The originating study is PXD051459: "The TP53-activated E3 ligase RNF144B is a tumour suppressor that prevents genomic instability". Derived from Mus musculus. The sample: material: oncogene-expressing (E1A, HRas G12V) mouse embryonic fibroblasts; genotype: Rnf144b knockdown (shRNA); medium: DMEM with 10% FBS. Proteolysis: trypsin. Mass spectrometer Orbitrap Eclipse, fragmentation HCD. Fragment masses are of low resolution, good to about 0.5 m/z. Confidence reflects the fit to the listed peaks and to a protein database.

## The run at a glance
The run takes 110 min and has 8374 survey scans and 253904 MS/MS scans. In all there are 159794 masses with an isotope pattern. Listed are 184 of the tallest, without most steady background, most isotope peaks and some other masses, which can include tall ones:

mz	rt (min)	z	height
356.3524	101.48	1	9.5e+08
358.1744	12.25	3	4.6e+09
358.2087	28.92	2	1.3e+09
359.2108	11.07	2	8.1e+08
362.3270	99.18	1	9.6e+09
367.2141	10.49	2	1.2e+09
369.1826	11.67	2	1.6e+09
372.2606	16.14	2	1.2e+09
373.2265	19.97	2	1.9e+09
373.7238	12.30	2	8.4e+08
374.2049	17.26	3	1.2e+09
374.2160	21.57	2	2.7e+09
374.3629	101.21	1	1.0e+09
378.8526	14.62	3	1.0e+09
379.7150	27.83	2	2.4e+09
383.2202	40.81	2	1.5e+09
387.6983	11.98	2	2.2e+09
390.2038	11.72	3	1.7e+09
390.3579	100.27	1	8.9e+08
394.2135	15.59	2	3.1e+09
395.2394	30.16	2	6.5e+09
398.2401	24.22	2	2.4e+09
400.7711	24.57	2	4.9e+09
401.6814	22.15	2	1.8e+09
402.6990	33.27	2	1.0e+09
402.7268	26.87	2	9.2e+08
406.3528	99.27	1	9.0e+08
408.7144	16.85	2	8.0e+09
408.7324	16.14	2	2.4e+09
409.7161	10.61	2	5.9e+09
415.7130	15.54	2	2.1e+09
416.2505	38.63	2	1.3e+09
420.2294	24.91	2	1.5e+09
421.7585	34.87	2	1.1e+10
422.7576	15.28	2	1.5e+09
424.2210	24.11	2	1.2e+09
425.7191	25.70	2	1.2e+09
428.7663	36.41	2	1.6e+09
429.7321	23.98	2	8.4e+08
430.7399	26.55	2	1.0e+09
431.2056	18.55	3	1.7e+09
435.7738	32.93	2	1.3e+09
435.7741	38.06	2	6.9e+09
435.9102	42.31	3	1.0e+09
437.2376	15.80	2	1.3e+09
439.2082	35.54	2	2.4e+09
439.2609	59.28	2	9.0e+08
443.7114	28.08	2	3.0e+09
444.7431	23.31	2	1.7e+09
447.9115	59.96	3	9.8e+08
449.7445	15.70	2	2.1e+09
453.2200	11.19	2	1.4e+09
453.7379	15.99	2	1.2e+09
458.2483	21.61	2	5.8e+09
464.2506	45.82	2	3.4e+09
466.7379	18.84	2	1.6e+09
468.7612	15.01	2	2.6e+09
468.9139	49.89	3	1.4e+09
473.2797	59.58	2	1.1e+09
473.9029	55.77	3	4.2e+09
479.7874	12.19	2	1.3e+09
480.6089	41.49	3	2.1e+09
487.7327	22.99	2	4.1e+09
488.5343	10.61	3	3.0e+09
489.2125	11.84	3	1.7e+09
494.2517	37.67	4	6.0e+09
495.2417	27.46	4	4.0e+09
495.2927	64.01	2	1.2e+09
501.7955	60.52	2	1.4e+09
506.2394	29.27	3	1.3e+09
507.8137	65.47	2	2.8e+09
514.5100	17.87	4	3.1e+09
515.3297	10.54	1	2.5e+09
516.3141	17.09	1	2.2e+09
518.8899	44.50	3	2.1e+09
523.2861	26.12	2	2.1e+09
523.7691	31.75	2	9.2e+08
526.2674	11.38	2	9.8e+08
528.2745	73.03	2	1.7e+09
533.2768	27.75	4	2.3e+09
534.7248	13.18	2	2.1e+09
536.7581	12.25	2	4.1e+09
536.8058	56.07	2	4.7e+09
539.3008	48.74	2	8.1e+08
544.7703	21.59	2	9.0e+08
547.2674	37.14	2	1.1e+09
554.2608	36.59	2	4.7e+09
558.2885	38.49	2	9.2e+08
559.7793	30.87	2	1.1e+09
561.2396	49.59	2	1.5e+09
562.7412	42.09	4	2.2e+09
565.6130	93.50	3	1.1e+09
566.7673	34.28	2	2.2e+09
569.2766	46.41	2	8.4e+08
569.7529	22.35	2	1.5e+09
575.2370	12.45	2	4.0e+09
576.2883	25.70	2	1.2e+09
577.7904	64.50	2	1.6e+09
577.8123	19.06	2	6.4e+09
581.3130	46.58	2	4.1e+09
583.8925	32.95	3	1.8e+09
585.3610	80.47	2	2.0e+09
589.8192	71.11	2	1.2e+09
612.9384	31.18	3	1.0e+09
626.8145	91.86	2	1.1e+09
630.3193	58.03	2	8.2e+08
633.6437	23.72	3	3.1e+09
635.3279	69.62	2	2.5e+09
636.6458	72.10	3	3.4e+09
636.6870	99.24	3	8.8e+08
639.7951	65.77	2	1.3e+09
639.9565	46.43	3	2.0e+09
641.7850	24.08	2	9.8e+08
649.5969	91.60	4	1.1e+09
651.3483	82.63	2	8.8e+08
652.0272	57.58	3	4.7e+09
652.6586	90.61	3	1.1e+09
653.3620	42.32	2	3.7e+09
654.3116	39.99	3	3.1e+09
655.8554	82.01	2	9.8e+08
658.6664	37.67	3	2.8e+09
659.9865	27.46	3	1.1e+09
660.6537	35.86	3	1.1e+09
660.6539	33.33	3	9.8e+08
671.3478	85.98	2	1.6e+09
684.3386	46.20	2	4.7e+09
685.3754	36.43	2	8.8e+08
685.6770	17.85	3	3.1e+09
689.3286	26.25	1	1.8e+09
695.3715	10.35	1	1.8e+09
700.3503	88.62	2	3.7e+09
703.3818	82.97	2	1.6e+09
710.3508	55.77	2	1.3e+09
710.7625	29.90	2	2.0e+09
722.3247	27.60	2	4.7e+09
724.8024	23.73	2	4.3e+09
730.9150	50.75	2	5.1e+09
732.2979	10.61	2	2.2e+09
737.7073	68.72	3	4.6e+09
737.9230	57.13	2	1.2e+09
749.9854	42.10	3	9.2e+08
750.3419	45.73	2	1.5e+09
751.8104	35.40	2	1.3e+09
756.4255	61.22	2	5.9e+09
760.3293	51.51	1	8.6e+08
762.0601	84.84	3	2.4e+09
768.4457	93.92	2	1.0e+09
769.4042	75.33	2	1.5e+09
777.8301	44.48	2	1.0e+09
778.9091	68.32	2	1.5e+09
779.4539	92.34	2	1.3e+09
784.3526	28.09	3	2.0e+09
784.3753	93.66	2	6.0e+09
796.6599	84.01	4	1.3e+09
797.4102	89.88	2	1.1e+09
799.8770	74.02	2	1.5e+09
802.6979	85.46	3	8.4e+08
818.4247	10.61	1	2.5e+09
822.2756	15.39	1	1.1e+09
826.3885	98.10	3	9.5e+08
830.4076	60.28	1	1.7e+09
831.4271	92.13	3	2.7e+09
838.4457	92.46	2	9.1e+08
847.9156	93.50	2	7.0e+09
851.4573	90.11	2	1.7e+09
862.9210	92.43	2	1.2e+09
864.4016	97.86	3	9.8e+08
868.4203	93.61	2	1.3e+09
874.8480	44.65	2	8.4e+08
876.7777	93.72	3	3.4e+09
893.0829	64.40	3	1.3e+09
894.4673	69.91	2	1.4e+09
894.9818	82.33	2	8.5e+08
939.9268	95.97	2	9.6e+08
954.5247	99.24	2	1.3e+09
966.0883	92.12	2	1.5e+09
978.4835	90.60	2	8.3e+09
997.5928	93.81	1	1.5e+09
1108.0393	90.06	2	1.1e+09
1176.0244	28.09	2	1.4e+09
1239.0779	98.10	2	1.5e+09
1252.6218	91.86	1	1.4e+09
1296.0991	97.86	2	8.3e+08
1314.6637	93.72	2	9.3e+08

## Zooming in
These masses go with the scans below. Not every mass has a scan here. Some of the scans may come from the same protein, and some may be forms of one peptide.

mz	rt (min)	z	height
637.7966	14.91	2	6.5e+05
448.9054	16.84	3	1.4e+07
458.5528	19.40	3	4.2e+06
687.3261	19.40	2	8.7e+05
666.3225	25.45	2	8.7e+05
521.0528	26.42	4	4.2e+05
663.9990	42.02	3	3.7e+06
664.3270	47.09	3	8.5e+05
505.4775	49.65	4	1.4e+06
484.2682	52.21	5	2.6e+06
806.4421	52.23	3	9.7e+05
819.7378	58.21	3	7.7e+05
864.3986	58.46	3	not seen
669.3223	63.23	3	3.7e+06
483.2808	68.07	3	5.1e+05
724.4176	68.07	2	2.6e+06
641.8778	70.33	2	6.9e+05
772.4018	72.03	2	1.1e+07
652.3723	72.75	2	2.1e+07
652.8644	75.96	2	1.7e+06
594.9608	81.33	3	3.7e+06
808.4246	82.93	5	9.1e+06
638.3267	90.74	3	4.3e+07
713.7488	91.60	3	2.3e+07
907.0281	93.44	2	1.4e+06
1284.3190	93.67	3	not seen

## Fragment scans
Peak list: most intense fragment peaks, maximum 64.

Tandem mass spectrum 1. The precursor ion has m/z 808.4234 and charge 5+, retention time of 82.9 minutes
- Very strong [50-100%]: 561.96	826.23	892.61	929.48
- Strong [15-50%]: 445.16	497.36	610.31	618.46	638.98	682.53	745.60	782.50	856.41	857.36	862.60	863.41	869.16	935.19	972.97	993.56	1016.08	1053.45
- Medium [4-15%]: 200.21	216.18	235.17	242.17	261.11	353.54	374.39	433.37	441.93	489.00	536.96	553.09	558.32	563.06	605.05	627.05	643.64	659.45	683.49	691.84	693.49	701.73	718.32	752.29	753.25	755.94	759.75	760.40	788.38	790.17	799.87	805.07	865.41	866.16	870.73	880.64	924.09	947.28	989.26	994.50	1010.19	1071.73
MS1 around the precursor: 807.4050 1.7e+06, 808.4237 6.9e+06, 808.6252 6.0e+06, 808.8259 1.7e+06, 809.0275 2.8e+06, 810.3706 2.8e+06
Matched peaks: 856.41 -> y8 | 1071.73 -> y10 +SK | 989.26 -> y18(2+) | 745.60 -> y20(3+) +EQ | 788.38 -> y21(3+) +Q | 826.23 -> y22(3+) +I | 892.61 -> y24(3+) +AQ | 935.19 -> y25(3+) +Q[Deamidated] | 972.97 -> y26(3+) +L | 1016.08 -> y27(3+) +E | 242.17 -> b2 +KL | 752.29 -> b6 | 865.41 -> b7 +I | 433.37 -> b7(2+) | 993.56 -> b8 +Q | 497.36 -> b8(2+) | 561.96 -> b9(2+) +E | 618.46 -> b10(2+) +L | 718.32 -> b12(2+) +Q[Deamidated]A | 782.50 -> b13(2+) +Q | 1053.45 -> y19(2+) or y10-18 | 805.07 -> precursor-18(5+) | 994.50 -> b8 isotope
Sequence: KLHDEEIQELQ[Deamidated]AQIQEQHVQIDVDVSKPDLTAALR, probability 0.35 or KLHDEEIQELQAQ[Deamidated]IQEQHVQIDVDVSKPDLTAALR, probability 0.20 or KLHDEEIQ[Deamidated]ELQAQIQEQHVQIDVDVSKPDLTAALR, probability 0.10 or KLHDEEIQELQAQIQEQ[Deamidated]HVQIDVDVSKPDLTAALR, probability 0.10

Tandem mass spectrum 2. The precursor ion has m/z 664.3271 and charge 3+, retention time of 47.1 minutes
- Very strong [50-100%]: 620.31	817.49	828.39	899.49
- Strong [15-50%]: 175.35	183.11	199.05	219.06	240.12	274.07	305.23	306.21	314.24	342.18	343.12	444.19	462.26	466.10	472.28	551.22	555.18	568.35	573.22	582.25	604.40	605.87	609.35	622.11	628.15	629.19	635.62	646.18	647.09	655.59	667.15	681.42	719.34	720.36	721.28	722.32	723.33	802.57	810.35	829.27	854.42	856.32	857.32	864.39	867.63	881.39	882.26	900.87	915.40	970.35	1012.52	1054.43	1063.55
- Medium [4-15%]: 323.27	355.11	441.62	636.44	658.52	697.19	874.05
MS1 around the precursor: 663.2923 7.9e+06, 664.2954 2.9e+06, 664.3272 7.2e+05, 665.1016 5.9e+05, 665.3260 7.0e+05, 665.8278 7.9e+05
Matched peaks: no assignments
Sequence: unassigned

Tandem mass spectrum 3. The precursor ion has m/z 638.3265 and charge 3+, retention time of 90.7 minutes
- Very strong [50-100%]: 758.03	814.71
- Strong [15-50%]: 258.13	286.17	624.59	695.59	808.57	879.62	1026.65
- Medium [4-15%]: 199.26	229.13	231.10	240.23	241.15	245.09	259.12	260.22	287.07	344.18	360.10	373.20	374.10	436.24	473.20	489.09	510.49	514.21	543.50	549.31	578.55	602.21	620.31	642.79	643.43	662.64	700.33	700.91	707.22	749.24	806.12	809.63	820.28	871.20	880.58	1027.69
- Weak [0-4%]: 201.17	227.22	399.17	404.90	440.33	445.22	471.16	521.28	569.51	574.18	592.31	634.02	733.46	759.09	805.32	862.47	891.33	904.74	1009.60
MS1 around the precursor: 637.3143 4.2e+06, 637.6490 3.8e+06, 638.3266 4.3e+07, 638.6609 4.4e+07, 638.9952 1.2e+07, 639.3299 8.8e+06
Matched peaks: 260.22 -> y2 +IK | 373.20 -> y3 +L | 510.49 -> y4 +H | 624.59 -> y5 +N | 695.59 -> y6 +A | 808.57 -> y7 +L | 879.62 -> y8 +A | 440.33 -> y8(2+) | 1026.65 -> y9 +F | 578.55 -> y10(2+) +E | 700.33 -> y12(2+) +DE | 758.03 -> y13(2+) +D | 814.71 -> y14(2+) +L | 871.20 -> y15(2+) +L | 286.17 -> b3 +DGL | 399.17 -> b4 +L | 258.13 -> a3 | 514.21 -> b5 or y9(2+) | 749.24 -> y13-18(2+) or y13-17(2+) | 809.63 -> y7 isotope | 880.58 -> y8 isotope | 1027.69 -> y9 isotope
Sequence: DGLLDDEEFALANHLIK, probability 0.99

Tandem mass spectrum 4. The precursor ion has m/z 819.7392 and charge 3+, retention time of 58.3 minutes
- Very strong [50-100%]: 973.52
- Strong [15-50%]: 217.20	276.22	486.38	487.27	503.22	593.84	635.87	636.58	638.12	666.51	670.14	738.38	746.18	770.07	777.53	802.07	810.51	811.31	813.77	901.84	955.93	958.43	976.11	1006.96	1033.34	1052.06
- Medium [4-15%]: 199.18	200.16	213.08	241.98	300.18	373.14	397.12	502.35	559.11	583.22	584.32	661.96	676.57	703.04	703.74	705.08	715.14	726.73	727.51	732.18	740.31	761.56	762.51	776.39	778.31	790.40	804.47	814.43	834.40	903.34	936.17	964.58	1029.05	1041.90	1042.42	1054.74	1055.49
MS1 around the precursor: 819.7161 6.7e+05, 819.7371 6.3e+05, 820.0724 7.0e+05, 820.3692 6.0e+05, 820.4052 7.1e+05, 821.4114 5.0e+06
Matched peaks: 790.40 -> y8 | 903.34 -> y9 +I | 593.84 -> y11(2+) +PW | 636.58 -> b10(2+) | 834.40 -> b13(2+) +PWI | 955.93 -> b16(2+) +AGD | 1041.90 -> b18(2+) +TA | 276.22 -> a2 | 813.77 -> precursor-18(3+)
Sequence: RFTC[Carbamidomethyl]EQALQHPWIAGDTALDK, probability 0.80

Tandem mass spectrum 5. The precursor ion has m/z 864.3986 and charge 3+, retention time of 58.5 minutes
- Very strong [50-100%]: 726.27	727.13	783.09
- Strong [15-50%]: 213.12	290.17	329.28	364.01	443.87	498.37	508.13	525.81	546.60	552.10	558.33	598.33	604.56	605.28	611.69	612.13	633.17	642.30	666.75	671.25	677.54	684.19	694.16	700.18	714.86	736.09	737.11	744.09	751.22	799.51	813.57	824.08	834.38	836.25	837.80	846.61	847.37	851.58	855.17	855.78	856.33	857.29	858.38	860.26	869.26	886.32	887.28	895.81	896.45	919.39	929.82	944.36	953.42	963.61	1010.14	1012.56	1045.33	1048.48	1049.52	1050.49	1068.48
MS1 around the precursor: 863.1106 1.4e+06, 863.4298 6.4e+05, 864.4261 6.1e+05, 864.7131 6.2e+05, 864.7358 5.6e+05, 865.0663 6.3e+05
Matched peaks: 558.33 -> y5 | 726.27 -> y7 +PA | 886.32 -> y8 +C[Carbamidomethyl] | 443.87 -> y8(2+) | 1049.52 -> y9 +Y | 498.37 -> b4 | 799.51 -> b7 +GDE | 856.33 -> b8 +G | 953.42 -> b9 +P | 1068.48 -> b10 +N[Deamidated] | 642.30 -> b13(2+) +TGG | 736.09 -> b15(2+) +MG | 1050.49 -> b10-18 | 857.29 -> b8 isotope | 887.28 -> y8 isotope
Sequence: RLLDGDEGPN[Deamidated]TGGMGAYC[Carbamidomethyl]PAPQVSK, probability 0.55

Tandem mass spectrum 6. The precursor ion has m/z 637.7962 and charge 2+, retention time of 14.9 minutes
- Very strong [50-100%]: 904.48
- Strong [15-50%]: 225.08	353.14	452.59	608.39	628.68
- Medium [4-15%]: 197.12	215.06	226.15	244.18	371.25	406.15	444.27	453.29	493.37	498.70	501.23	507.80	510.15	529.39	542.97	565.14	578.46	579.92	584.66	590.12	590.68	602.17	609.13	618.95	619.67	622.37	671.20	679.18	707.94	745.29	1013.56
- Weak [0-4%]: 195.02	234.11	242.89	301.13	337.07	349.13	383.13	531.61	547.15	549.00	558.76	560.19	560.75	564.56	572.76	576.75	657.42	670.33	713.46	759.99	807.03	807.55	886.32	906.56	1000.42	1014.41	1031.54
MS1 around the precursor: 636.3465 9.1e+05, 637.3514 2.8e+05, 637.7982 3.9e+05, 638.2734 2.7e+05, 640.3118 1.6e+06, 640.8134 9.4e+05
Matched peaks: 234.11 -> y2 +SK | 349.13 -> y3 +D | 406.15 -> y4 +G | 493.37 -> y5 +S | 608.39 -> y6 +D | 679.18 -> y7 +A | 807.55 -> y8 +Q | 904.48 -> y9 +P | 452.59 -> y9(2+) | 371.25 -> b3 +ELQ | 507.80 -> y10-18(2+) | 225.08 -> b2-18 | 353.14 -> b3-18 | 578.46 -> b5-18 | 215.06 -> a2 | 628.68 -> precursor-18(2+)
Sequence: ELQPQADSGDSK, probability 0.99

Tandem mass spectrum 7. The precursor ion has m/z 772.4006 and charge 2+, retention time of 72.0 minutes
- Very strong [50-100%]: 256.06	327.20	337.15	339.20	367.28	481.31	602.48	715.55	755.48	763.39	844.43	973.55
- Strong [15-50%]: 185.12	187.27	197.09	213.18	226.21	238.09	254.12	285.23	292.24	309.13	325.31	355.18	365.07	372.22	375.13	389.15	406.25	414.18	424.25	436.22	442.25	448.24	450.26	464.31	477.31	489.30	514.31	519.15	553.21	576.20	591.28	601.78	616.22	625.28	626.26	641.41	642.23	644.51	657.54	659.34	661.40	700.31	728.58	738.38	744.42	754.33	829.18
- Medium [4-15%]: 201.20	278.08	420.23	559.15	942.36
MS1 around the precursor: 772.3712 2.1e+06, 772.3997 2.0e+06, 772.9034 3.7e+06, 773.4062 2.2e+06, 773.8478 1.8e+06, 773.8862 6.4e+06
Matched peaks: 375.13 -> y3 +SIR | 489.30 -> y4 +N | 602.48 -> y5 +L | 715.55 -> y6 +L | 844.43 -> y7 +E | 973.55 -> y8 +E | 256.06 -> b3 +PAS | 355.18 -> b4 +V | 442.25 -> b5 +S | 700.31 -> b7 +EE | 942.36 -> b9 +EL | 238.09 -> b3-18 | 337.15 -> b4-18 | 424.25 -> b5-18 | 553.21 -> b6-18 | 414.18 -> a5 | 763.39 -> precursor-18(2+)
Sequence: PASVSEEELLNSIR, probability 0.99

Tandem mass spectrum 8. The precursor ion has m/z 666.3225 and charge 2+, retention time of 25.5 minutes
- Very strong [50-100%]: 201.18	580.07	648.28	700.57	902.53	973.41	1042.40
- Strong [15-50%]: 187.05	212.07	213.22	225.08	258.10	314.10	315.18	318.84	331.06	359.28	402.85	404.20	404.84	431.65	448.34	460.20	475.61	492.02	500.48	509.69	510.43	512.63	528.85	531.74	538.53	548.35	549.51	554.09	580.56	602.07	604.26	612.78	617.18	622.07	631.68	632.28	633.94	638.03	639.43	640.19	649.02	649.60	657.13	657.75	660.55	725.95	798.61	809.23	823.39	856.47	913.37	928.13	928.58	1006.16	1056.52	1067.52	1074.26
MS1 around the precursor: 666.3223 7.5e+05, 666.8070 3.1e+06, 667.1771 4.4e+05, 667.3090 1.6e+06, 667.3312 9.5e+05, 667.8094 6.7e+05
Matched peaks: 404.20 -> y5 | 632.28 -> y7 +PM | 902.53 -> y9 +NR | 973.41 -> y10 +A | 201.18 -> b2 +SI | 258.10 -> b3 +G | 359.28 -> b4 +T | 700.57 -> b7 +ANR | 928.58 -> b9 +PM | 1056.52 -> b11 +GA | 528.85 -> b11(2+) or y11-18(2+)
Sequence: SIGTANRPMGAGEA, probability 0.99

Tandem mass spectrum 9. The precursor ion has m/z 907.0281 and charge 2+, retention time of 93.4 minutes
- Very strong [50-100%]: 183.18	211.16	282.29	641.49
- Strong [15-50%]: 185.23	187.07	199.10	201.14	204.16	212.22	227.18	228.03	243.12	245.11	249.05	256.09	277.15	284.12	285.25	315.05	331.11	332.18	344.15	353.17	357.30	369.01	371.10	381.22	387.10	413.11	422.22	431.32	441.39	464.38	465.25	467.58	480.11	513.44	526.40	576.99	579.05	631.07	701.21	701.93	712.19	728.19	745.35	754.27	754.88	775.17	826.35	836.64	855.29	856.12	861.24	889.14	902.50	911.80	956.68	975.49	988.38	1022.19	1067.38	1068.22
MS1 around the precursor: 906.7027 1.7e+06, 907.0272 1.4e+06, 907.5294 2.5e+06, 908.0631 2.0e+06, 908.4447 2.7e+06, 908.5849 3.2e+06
Matched peaks: 204.16 -> y2 +GK | 332.18 -> y3 +Q | 431.32 -> y4 +V | 641.49 -> y6 +PI | 855.29 -> y8 +TL | 956.68 -> y9 +T | 211.16 -> b2 +PI | 282.29 -> b3 +A | 381.22 -> b4 +V | 526.40 -> y5-18 | 183.18 -> a2
Sequence: PIAVSELFTTLPIVQGK, probability 0.99

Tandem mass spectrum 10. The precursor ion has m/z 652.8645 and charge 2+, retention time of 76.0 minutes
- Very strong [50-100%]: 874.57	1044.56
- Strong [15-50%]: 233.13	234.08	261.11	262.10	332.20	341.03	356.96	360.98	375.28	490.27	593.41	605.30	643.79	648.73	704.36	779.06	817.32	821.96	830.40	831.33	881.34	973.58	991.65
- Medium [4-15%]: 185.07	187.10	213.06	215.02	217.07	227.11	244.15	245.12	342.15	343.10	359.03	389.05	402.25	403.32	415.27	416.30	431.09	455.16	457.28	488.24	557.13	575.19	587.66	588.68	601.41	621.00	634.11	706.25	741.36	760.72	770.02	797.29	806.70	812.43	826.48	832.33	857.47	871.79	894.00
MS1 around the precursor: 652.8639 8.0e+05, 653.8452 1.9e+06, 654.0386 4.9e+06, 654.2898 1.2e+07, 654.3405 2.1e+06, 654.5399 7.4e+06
Matched peaks: 375.28 -> y3 +TVR | 490.27 -> y4 +N[Deamidated] | 605.30 -> y5 +D | 704.36 -> y6 +V | 817.32 -> y7 +L | 874.57 -> y8 +G | 973.58 -> y9 +V | 1044.56 -> y10 +A | 261.11 -> b2 +FL | 332.20 -> b3 +A | 488.24 -> b5 +VG | 601.41 -> b6 +L | 857.47 -> y8-17 | 233.13 -> a2 | 403.32 -> a4 | 643.79 -> precursor-18(2+)
Sequence: FLAVGLVDN[Deamidated]TVR, probability 0.98

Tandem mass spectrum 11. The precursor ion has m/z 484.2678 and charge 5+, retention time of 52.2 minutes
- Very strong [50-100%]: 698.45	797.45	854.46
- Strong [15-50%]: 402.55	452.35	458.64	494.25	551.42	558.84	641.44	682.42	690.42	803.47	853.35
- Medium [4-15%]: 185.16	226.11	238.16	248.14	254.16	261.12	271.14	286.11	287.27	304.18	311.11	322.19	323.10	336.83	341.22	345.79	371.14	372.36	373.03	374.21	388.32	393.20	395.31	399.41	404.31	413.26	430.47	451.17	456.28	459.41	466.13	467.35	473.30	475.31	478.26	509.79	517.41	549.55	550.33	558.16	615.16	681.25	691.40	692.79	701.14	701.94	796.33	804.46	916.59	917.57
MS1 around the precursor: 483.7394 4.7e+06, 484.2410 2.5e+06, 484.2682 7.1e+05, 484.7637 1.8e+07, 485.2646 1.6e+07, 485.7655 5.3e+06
Matched peaks: 261.12 -> y2 +NK | 473.30 -> y4 +VL | 254.16 -> b2 +RP | 690.42 -> b6 | 345.79 -> b6(2+) | 803.47 -> b7 +I | 402.55 -> b7(2+) | 916.59 -> b8 +L | 456.28 -> y4-17 | 226.11 -> a2 | 691.40 -> b6 isotope | 804.46 -> b7 isotope | 917.57 -> b8 isotope
Sequence: RPHLSVILVGDNPASHSYVLNK picked at isotope +1, probability 0.99

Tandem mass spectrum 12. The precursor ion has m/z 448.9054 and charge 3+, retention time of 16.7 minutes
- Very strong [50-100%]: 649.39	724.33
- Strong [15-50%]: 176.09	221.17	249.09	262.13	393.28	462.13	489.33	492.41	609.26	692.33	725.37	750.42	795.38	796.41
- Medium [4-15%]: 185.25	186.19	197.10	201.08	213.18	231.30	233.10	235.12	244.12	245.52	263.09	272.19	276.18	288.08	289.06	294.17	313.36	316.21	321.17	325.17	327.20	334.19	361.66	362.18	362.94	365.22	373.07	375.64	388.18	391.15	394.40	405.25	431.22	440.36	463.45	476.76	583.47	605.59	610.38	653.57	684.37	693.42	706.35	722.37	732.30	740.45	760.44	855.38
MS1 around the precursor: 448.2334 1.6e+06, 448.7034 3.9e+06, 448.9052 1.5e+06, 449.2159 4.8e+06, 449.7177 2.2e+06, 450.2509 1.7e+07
Matched peaks: 276.18 -> y2 +TR | 405.25 -> y3 +E | 492.41 -> y4 +S | 605.59 -> y5 +L | 692.33 -> y6 +S | 855.38 -> y7 +Y | 476.76 -> y8(2+) +P | 294.17 -> b2 +RH | 393.28 -> b3 +V | 653.57 -> b5 +PY | 327.20 -> b5(2+) | 740.45 -> b6 +S | 388.18 -> y3-17 | 391.15 -> b10(3+) or y10-18(3+) | 394.40 -> b3 isotope | 693.42 -> y6 isotope
Sequence: RHVPYSLSETR, probability 0.99

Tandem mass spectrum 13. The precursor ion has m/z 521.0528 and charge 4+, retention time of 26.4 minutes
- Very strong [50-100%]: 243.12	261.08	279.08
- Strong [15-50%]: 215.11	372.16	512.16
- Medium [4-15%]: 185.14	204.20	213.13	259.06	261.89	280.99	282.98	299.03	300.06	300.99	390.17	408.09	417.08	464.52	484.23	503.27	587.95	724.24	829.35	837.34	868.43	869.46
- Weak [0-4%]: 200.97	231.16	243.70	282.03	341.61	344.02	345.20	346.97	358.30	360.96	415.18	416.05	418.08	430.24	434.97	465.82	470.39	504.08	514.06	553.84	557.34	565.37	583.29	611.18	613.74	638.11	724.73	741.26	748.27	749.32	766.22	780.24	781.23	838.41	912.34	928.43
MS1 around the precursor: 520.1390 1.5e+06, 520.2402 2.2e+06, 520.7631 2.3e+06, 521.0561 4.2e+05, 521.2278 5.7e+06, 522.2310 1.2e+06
Matched peaks: 408.09 -> y3 +NM[Oxidation]K | 261.08 -> y4(2+) +I | 243.12 -> b2 +EI | 484.23 -> b4 +KI | 299.03 -> b5(2+) +L | 390.17 -> y3-18 | 503.27 -> y4-18 | 215.11 -> a2 | 504.08 -> y4-18 isotope
Sequence: EIKILRQLTHQSIINM[Oxidation]K, probability 0.90

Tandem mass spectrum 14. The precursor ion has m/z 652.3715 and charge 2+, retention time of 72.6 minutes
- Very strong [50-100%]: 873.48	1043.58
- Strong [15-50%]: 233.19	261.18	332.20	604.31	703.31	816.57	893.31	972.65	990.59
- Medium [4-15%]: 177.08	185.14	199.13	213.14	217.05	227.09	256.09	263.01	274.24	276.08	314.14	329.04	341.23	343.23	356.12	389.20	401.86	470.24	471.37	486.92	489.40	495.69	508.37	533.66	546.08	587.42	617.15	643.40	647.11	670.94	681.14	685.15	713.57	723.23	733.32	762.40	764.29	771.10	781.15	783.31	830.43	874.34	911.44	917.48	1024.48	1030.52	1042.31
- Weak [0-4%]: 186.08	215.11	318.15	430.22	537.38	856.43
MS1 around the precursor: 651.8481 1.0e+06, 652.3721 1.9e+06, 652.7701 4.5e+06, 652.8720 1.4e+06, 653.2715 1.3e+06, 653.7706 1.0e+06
Matched peaks: 274.24 -> y2 +VR | 489.40 -> y4 +NT | 604.31 -> y5 +D | 703.31 -> y6 +V | 816.57 -> y7 +L | 873.48 -> y8 +G | 972.65 -> y9 +V | 486.92 -> y9(2+) | 1043.58 -> y10 +A | 261.18 -> b2 +FL | 332.20 -> b3 +A | 1030.52 -> b10 | 256.09 -> y2-18 | 856.43 -> y8-17 | 314.14 -> b3-18 | 470.24 -> b5-18 | 911.44 -> b9-18 | 233.19 -> a2 | 643.40 -> precursor-18(2+) | 874.34 -> y8 isotope
Sequence: FLAVGLVDNTVR, probability 0.99

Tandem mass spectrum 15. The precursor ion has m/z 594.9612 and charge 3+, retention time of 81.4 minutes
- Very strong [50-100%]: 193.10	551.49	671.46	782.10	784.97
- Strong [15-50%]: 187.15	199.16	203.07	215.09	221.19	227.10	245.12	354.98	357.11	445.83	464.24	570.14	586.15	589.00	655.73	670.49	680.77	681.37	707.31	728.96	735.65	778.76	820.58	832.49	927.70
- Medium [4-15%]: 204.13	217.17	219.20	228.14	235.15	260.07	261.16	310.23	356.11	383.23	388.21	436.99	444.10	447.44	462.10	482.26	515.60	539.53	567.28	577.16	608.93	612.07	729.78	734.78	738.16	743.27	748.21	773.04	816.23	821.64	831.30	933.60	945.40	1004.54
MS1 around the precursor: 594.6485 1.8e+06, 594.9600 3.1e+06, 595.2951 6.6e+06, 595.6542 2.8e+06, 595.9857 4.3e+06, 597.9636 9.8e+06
Matched peaks: 310.23 -> y2 +YK | 707.31 -> y5 +HLF | 820.58 -> y6 +L | 933.60 -> y7 +L | 1004.54 -> y8 +A | 551.49 -> y9(2+) +P | 608.93 -> y10(2+) +D | 782.10 -> y14(2+) | 221.19 -> b2 +GY | 567.28 -> b6 | 193.10 -> a2 | 482.26 -> b10(2+) or a5 | 821.64 -> y6 isotope
Sequence: GYSDSGDPALLHLFYK, probability 0.99

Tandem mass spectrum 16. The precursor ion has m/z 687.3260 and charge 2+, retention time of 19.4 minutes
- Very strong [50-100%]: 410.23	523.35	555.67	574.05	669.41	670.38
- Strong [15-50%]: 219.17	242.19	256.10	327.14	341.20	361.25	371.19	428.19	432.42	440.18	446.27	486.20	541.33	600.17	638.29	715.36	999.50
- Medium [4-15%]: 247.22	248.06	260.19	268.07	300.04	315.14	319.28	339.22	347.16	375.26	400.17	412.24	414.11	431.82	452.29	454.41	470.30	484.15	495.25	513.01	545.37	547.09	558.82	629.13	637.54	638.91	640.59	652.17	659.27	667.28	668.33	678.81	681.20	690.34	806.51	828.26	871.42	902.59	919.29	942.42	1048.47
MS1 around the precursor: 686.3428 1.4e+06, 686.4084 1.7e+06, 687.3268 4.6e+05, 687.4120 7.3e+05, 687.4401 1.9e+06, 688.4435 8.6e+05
Matched peaks: 371.19 -> y3 +SHK | 486.20 -> y4 +N[Deamidated] | 600.17 -> y5 +N | 715.36 -> y6 +D | 828.26 -> y7 +L | 942.42 -> y8 +N | 999.50 -> y9 +G | 247.22 -> b2 +VF | 375.26 -> b3 +Q | 432.42 -> b4 +G | 659.27 -> b6 +NL | 414.11 -> b4-18 | 871.42 -> b8-17 | 219.17 -> a2 | 347.16 -> a3
Sequence: VFQGNLDNN[Deamidated]SHK, probability 0.85 or VFQGNLDN[Deamidated]NSHK, probability 0.10

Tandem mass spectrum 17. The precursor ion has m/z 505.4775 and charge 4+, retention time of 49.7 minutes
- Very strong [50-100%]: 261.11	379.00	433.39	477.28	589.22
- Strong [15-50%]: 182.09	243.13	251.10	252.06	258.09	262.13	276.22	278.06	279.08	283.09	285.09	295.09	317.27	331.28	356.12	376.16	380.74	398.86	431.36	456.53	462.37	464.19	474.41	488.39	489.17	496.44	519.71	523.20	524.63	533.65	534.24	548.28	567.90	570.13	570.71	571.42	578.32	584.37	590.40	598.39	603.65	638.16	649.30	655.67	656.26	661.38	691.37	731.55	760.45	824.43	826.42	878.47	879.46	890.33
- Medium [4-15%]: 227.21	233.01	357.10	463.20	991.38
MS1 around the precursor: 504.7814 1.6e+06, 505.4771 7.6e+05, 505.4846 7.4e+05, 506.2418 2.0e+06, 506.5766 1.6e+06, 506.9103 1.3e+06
Matched peaks: 261.11 -> y2 +NK | 376.16 -> y3 +D | 523.20 -> y4 +F | 638.16 -> y5 +D | 824.43 -> y7 +DA | 661.38 -> y12(2+) | 285.09 -> b2 +FH | 598.39 -> b10(2+) | 656.26 -> b11(2+) +D | 243.13 -> y2-18 | 589.22 -> b10-18(2+) | 477.28 -> y8(2+) or b8(2+) | 533.65 -> y9(2+) or b9(2+) | 691.37 -> b12(2+) or y6-18
Sequence: FHEFHSPALEDADFDNK, probability 0.99

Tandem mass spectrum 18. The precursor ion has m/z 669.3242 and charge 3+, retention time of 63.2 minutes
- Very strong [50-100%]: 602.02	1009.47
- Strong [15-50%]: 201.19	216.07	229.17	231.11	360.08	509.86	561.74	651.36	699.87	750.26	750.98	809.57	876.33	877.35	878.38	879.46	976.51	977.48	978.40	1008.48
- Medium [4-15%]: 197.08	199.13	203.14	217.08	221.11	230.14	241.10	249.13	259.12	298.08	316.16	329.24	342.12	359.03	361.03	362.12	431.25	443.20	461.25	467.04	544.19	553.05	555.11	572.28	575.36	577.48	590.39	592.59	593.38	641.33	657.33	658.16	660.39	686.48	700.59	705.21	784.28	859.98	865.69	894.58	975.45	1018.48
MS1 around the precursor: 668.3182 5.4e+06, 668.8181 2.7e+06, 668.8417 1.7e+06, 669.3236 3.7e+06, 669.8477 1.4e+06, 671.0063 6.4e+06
Matched peaks: 784.28 -> y6 | 1018.48 -> y8 +PH | 509.86 -> y8(2+) | 602.02 -> y10(2+) +PS | 651.36 -> y11(2+) +V | 699.87 -> y12(2+) +P | 467.04 -> y12(3+) | 259.12 -> b2 +EE | 360.08 -> b3 +T | 705.21 -> b6 +FTP | 879.46 -> b15(2+) | 241.10 -> b2-18 | 342.12 -> b3-18 | 231.11 -> a2 or y2-17
Sequence: EETFTPVPSPHYMEITK, probability 0.99

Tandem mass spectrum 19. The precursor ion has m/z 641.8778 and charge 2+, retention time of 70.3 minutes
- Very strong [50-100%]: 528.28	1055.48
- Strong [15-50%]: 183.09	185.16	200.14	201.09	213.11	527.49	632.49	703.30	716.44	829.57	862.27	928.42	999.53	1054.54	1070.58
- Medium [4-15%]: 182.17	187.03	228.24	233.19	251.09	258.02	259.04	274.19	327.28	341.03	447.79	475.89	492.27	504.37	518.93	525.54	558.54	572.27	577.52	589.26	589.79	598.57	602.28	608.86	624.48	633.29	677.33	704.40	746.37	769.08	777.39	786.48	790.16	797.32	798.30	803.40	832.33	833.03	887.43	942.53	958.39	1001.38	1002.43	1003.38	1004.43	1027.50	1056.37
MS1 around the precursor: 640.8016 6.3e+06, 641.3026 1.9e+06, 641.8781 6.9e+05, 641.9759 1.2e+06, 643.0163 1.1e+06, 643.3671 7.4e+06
Matched peaks: 274.19 -> y2 +VR | 602.28 -> y5 +NVD | 716.44 -> y6 +N | 829.57 -> y7 +L | 942.53 -> y8 +I | 999.53 -> y9 +G | 1070.58 -> y10 +A | 213.11 -> b2 +VL | 777.39 -> b8-18 | 185.16 -> a2 | 632.49 -> precursor-18(2+)
Sequence: VLAGILNNVDVR, probability 0.99

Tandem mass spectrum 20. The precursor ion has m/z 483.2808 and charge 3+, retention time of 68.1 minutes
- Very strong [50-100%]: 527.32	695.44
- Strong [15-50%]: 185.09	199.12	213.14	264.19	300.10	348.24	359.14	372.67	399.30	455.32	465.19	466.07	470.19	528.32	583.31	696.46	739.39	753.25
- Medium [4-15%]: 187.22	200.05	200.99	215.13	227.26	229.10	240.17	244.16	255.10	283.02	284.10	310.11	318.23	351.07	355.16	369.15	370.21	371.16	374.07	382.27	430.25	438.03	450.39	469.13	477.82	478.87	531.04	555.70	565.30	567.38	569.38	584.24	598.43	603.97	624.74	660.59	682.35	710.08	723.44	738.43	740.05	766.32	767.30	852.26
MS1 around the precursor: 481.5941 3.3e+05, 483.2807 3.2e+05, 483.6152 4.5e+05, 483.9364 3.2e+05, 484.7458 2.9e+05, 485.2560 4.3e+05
Matched peaks: 359.14 -> y3 +PSR | 430.25 -> y4 +A | 527.32 -> y5 +P | 598.43 -> y6 +A | 695.44 -> y7 +P | 348.24 -> y7(2+) | 766.32 -> y8 +A | 185.09 -> b2 +AL | 284.10 -> b3 +V | 399.30 -> b4 +D | 583.31 -> b6 +LA | 682.35 -> b7 +V | 565.30 -> b6-18 | 528.32 -> y5 isotope | 696.46 -> y7 isotope
Sequence: ALVDLAVAPAPAPSR, probability 0.99

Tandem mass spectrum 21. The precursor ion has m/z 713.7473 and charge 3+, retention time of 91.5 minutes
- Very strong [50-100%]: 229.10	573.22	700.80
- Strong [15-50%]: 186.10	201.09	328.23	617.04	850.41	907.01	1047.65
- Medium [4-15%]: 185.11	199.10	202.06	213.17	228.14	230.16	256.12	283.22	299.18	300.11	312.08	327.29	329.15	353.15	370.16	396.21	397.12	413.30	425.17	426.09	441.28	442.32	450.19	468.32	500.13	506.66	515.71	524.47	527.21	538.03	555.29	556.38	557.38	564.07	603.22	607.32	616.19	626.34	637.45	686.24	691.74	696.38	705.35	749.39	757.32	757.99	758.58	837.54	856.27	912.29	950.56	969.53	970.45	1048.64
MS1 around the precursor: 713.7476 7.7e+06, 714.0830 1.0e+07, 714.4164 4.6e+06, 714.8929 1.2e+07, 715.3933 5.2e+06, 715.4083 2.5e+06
Matched peaks: 312.08 -> y2 +HR | 425.17 -> y3 +L | 213.17 -> y3(2+) | 637.45 -> y5 +LV | 837.54 -> y7 +SL | 950.56 -> y8 +L | 1047.65 -> y9 +P | 573.22 -> y10(2+) +P | 700.80 -> y13(2+) +PAS | 850.41 -> y16(2+) +NAN | 907.01 -> y17(2+) +I | 229.10 -> b2 +DI | 328.23 -> b3 +V | 441.28 -> b4 +I | 555.29 -> b5 +N | 626.34 -> b6 +A | 564.07 -> y10-18(2+) | 201.09 -> a2 | 413.30 -> a4 | 524.47 -> y4 or y9(2+)
Sequence: DIVINANPASPPLSLLVLHR, probability 0.99

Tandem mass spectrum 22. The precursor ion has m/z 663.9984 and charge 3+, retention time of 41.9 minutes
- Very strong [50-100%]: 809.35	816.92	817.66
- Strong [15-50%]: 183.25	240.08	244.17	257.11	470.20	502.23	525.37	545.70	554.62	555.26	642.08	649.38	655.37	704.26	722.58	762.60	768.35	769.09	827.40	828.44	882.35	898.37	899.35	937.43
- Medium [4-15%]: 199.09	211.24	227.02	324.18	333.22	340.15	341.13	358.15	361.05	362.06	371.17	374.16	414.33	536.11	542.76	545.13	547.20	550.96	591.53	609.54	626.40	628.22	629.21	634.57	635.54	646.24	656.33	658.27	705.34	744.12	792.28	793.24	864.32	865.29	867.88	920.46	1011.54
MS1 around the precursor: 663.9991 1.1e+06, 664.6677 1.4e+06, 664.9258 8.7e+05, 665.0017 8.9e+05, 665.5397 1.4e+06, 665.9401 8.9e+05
Matched peaks: 333.22 -> y3 +ADK | 470.20 -> y4 +H | 656.33 -> y6 +SV | 827.40 -> y8 +GN | 414.33 -> y8(2+) | 898.37 -> y9 +A | 1011.54 -> y10 +L | 555.26 -> y11(2+) +P | 768.35 -> y15(2+) | 816.92 -> y16(2+) +P | 867.88 -> y17(2+) +T | 257.11 -> b2 +QQ | 358.15 -> b3 +T | 882.35 -> b8 | 809.35 -> y8-18 | 240.08 -> b2-17 | 340.15 -> b3-18 | 341.13 -> b3-17 | 658.27 -> precursor-18(3+) | 899.35 -> y9 isotope
Sequence: QQTPPGLC[Carbamidomethyl]PLAGNSVHADK, probability 0.99

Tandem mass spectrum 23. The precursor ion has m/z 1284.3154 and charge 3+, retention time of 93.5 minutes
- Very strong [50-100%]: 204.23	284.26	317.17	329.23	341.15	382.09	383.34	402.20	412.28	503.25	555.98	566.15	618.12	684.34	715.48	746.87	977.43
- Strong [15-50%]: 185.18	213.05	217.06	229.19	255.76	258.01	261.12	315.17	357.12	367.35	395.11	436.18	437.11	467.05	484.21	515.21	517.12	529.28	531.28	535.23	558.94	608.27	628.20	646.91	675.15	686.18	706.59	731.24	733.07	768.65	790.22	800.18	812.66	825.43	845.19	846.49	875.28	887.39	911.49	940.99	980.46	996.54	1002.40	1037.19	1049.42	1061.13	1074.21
Matched peaks: 317.17 -> y3 +LGK | 503.25 -> y5 +SV | 731.24 -> y7 +LN[Deamidated] | 846.49 -> y8 +D | 382.09 -> b3 +MIH | 217.06 -> a2
Sequence: MIHTPDADLDVTNILQADEPTTLATNTLDLN[Deamidated]SVLGK, probability 0.85

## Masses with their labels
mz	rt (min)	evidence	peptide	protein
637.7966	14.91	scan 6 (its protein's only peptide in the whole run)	ELQPQADSGDSK	Ncoa3 (rests on one peptide)
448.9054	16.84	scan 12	RHVPYSLSETR	Cnpy4
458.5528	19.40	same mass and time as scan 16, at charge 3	VFQGNLDNN[Deamidated]SHK (site uncertain)	Mfge8
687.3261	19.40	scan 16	VFQGNLDNN[Deamidated]SHK (site uncertain)	Mfge8
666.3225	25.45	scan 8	SIGTANRPMGAGEA	Ilf3
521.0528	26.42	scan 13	EIKILRQLTHQSIINM[Oxidation]K	Cdk13
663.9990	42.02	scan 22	QQTPPGLC[Carbamidomethyl]PLAGNSVHADK	Rexo2
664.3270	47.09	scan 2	unknown	-
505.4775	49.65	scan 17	FHEFHSPALEDADFDNK	Ehd1 (or a close relative)
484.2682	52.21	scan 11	RPHLSVILVGDNPASHSYVLNK picked at isotope +1	Mthfd2
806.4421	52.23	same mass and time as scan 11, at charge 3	RPHLSVILVGDNPASHSYVLNK picked at isotope +1	Mthfd2
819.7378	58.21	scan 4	RFTC[Carbamidomethyl]EQALQHPWIAGDTALDK (uncertain)	Camk1, if the peptide is right
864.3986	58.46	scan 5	RLLDGDEGPN[Deamidated]TGGMGAYC[Carbamidomethyl]PAPQVSK (uncertain)	Gart, if the peptide is right
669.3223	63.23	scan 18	EETFTPVPSPHYMEITK	Gins2
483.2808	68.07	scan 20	ALVDLAVAPAPAPSR	Hgh1
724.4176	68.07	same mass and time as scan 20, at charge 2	ALVDLAVAPAPAPSR	Hgh1
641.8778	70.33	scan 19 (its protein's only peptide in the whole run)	VLAGILNNVDVR	Chst14 (rests on one peptide)
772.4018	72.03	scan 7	PASVSEEELLNSIR	Mthfd2
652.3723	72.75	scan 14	FLAVGLVDNTVR	Sf3b3
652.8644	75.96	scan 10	FLAVGLVDN[Deamidated]TVR	Sf3b3
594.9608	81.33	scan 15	GYSDSGDPALLHLFYK	Renbp
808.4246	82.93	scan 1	KLHDEEIQELQ[Deamidated]AQIQEQHVQIDVDVSKPDLTAALR (only a guess)	Vim, if the peptide is right
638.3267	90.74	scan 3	DGLLDDEEFALANHLIK	Ehd1
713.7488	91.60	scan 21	DIVINANPASPPLSLLVLHR	Aimp2
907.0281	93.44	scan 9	PIAVSELFTTLPIVQGK	Rpp30
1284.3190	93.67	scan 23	MIHTPDADLDVTNILQADEPTTLATNTLDLN[Deamidated]SVLGK	Aimp2

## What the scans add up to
- Scans 3 and 17: 2 peptides of EH domain-containing protein 1 (Ehd1, Q9WVK4). These scans cover residues 42-58 and 493-509 of its 534 residues. 1 of the peptides could also come from a close relative.
- Scans 7 and 11: 2 peptides of Bifunctional methylenetetrahydrofolate dehydrogenase/cyclohydrolase, mitochondrial (Mthfd2, P18155). These scans cover residues 67-88 and 105-118 of its 350 residues.
- Scans 21 and 23: 2 peptides of Aminoacyl tRNA synthase complex-interacting multifunctional protein 2 (Aimp2, Q8R010). These scans cover residues 79-114 and 121-140 of its 320 residues.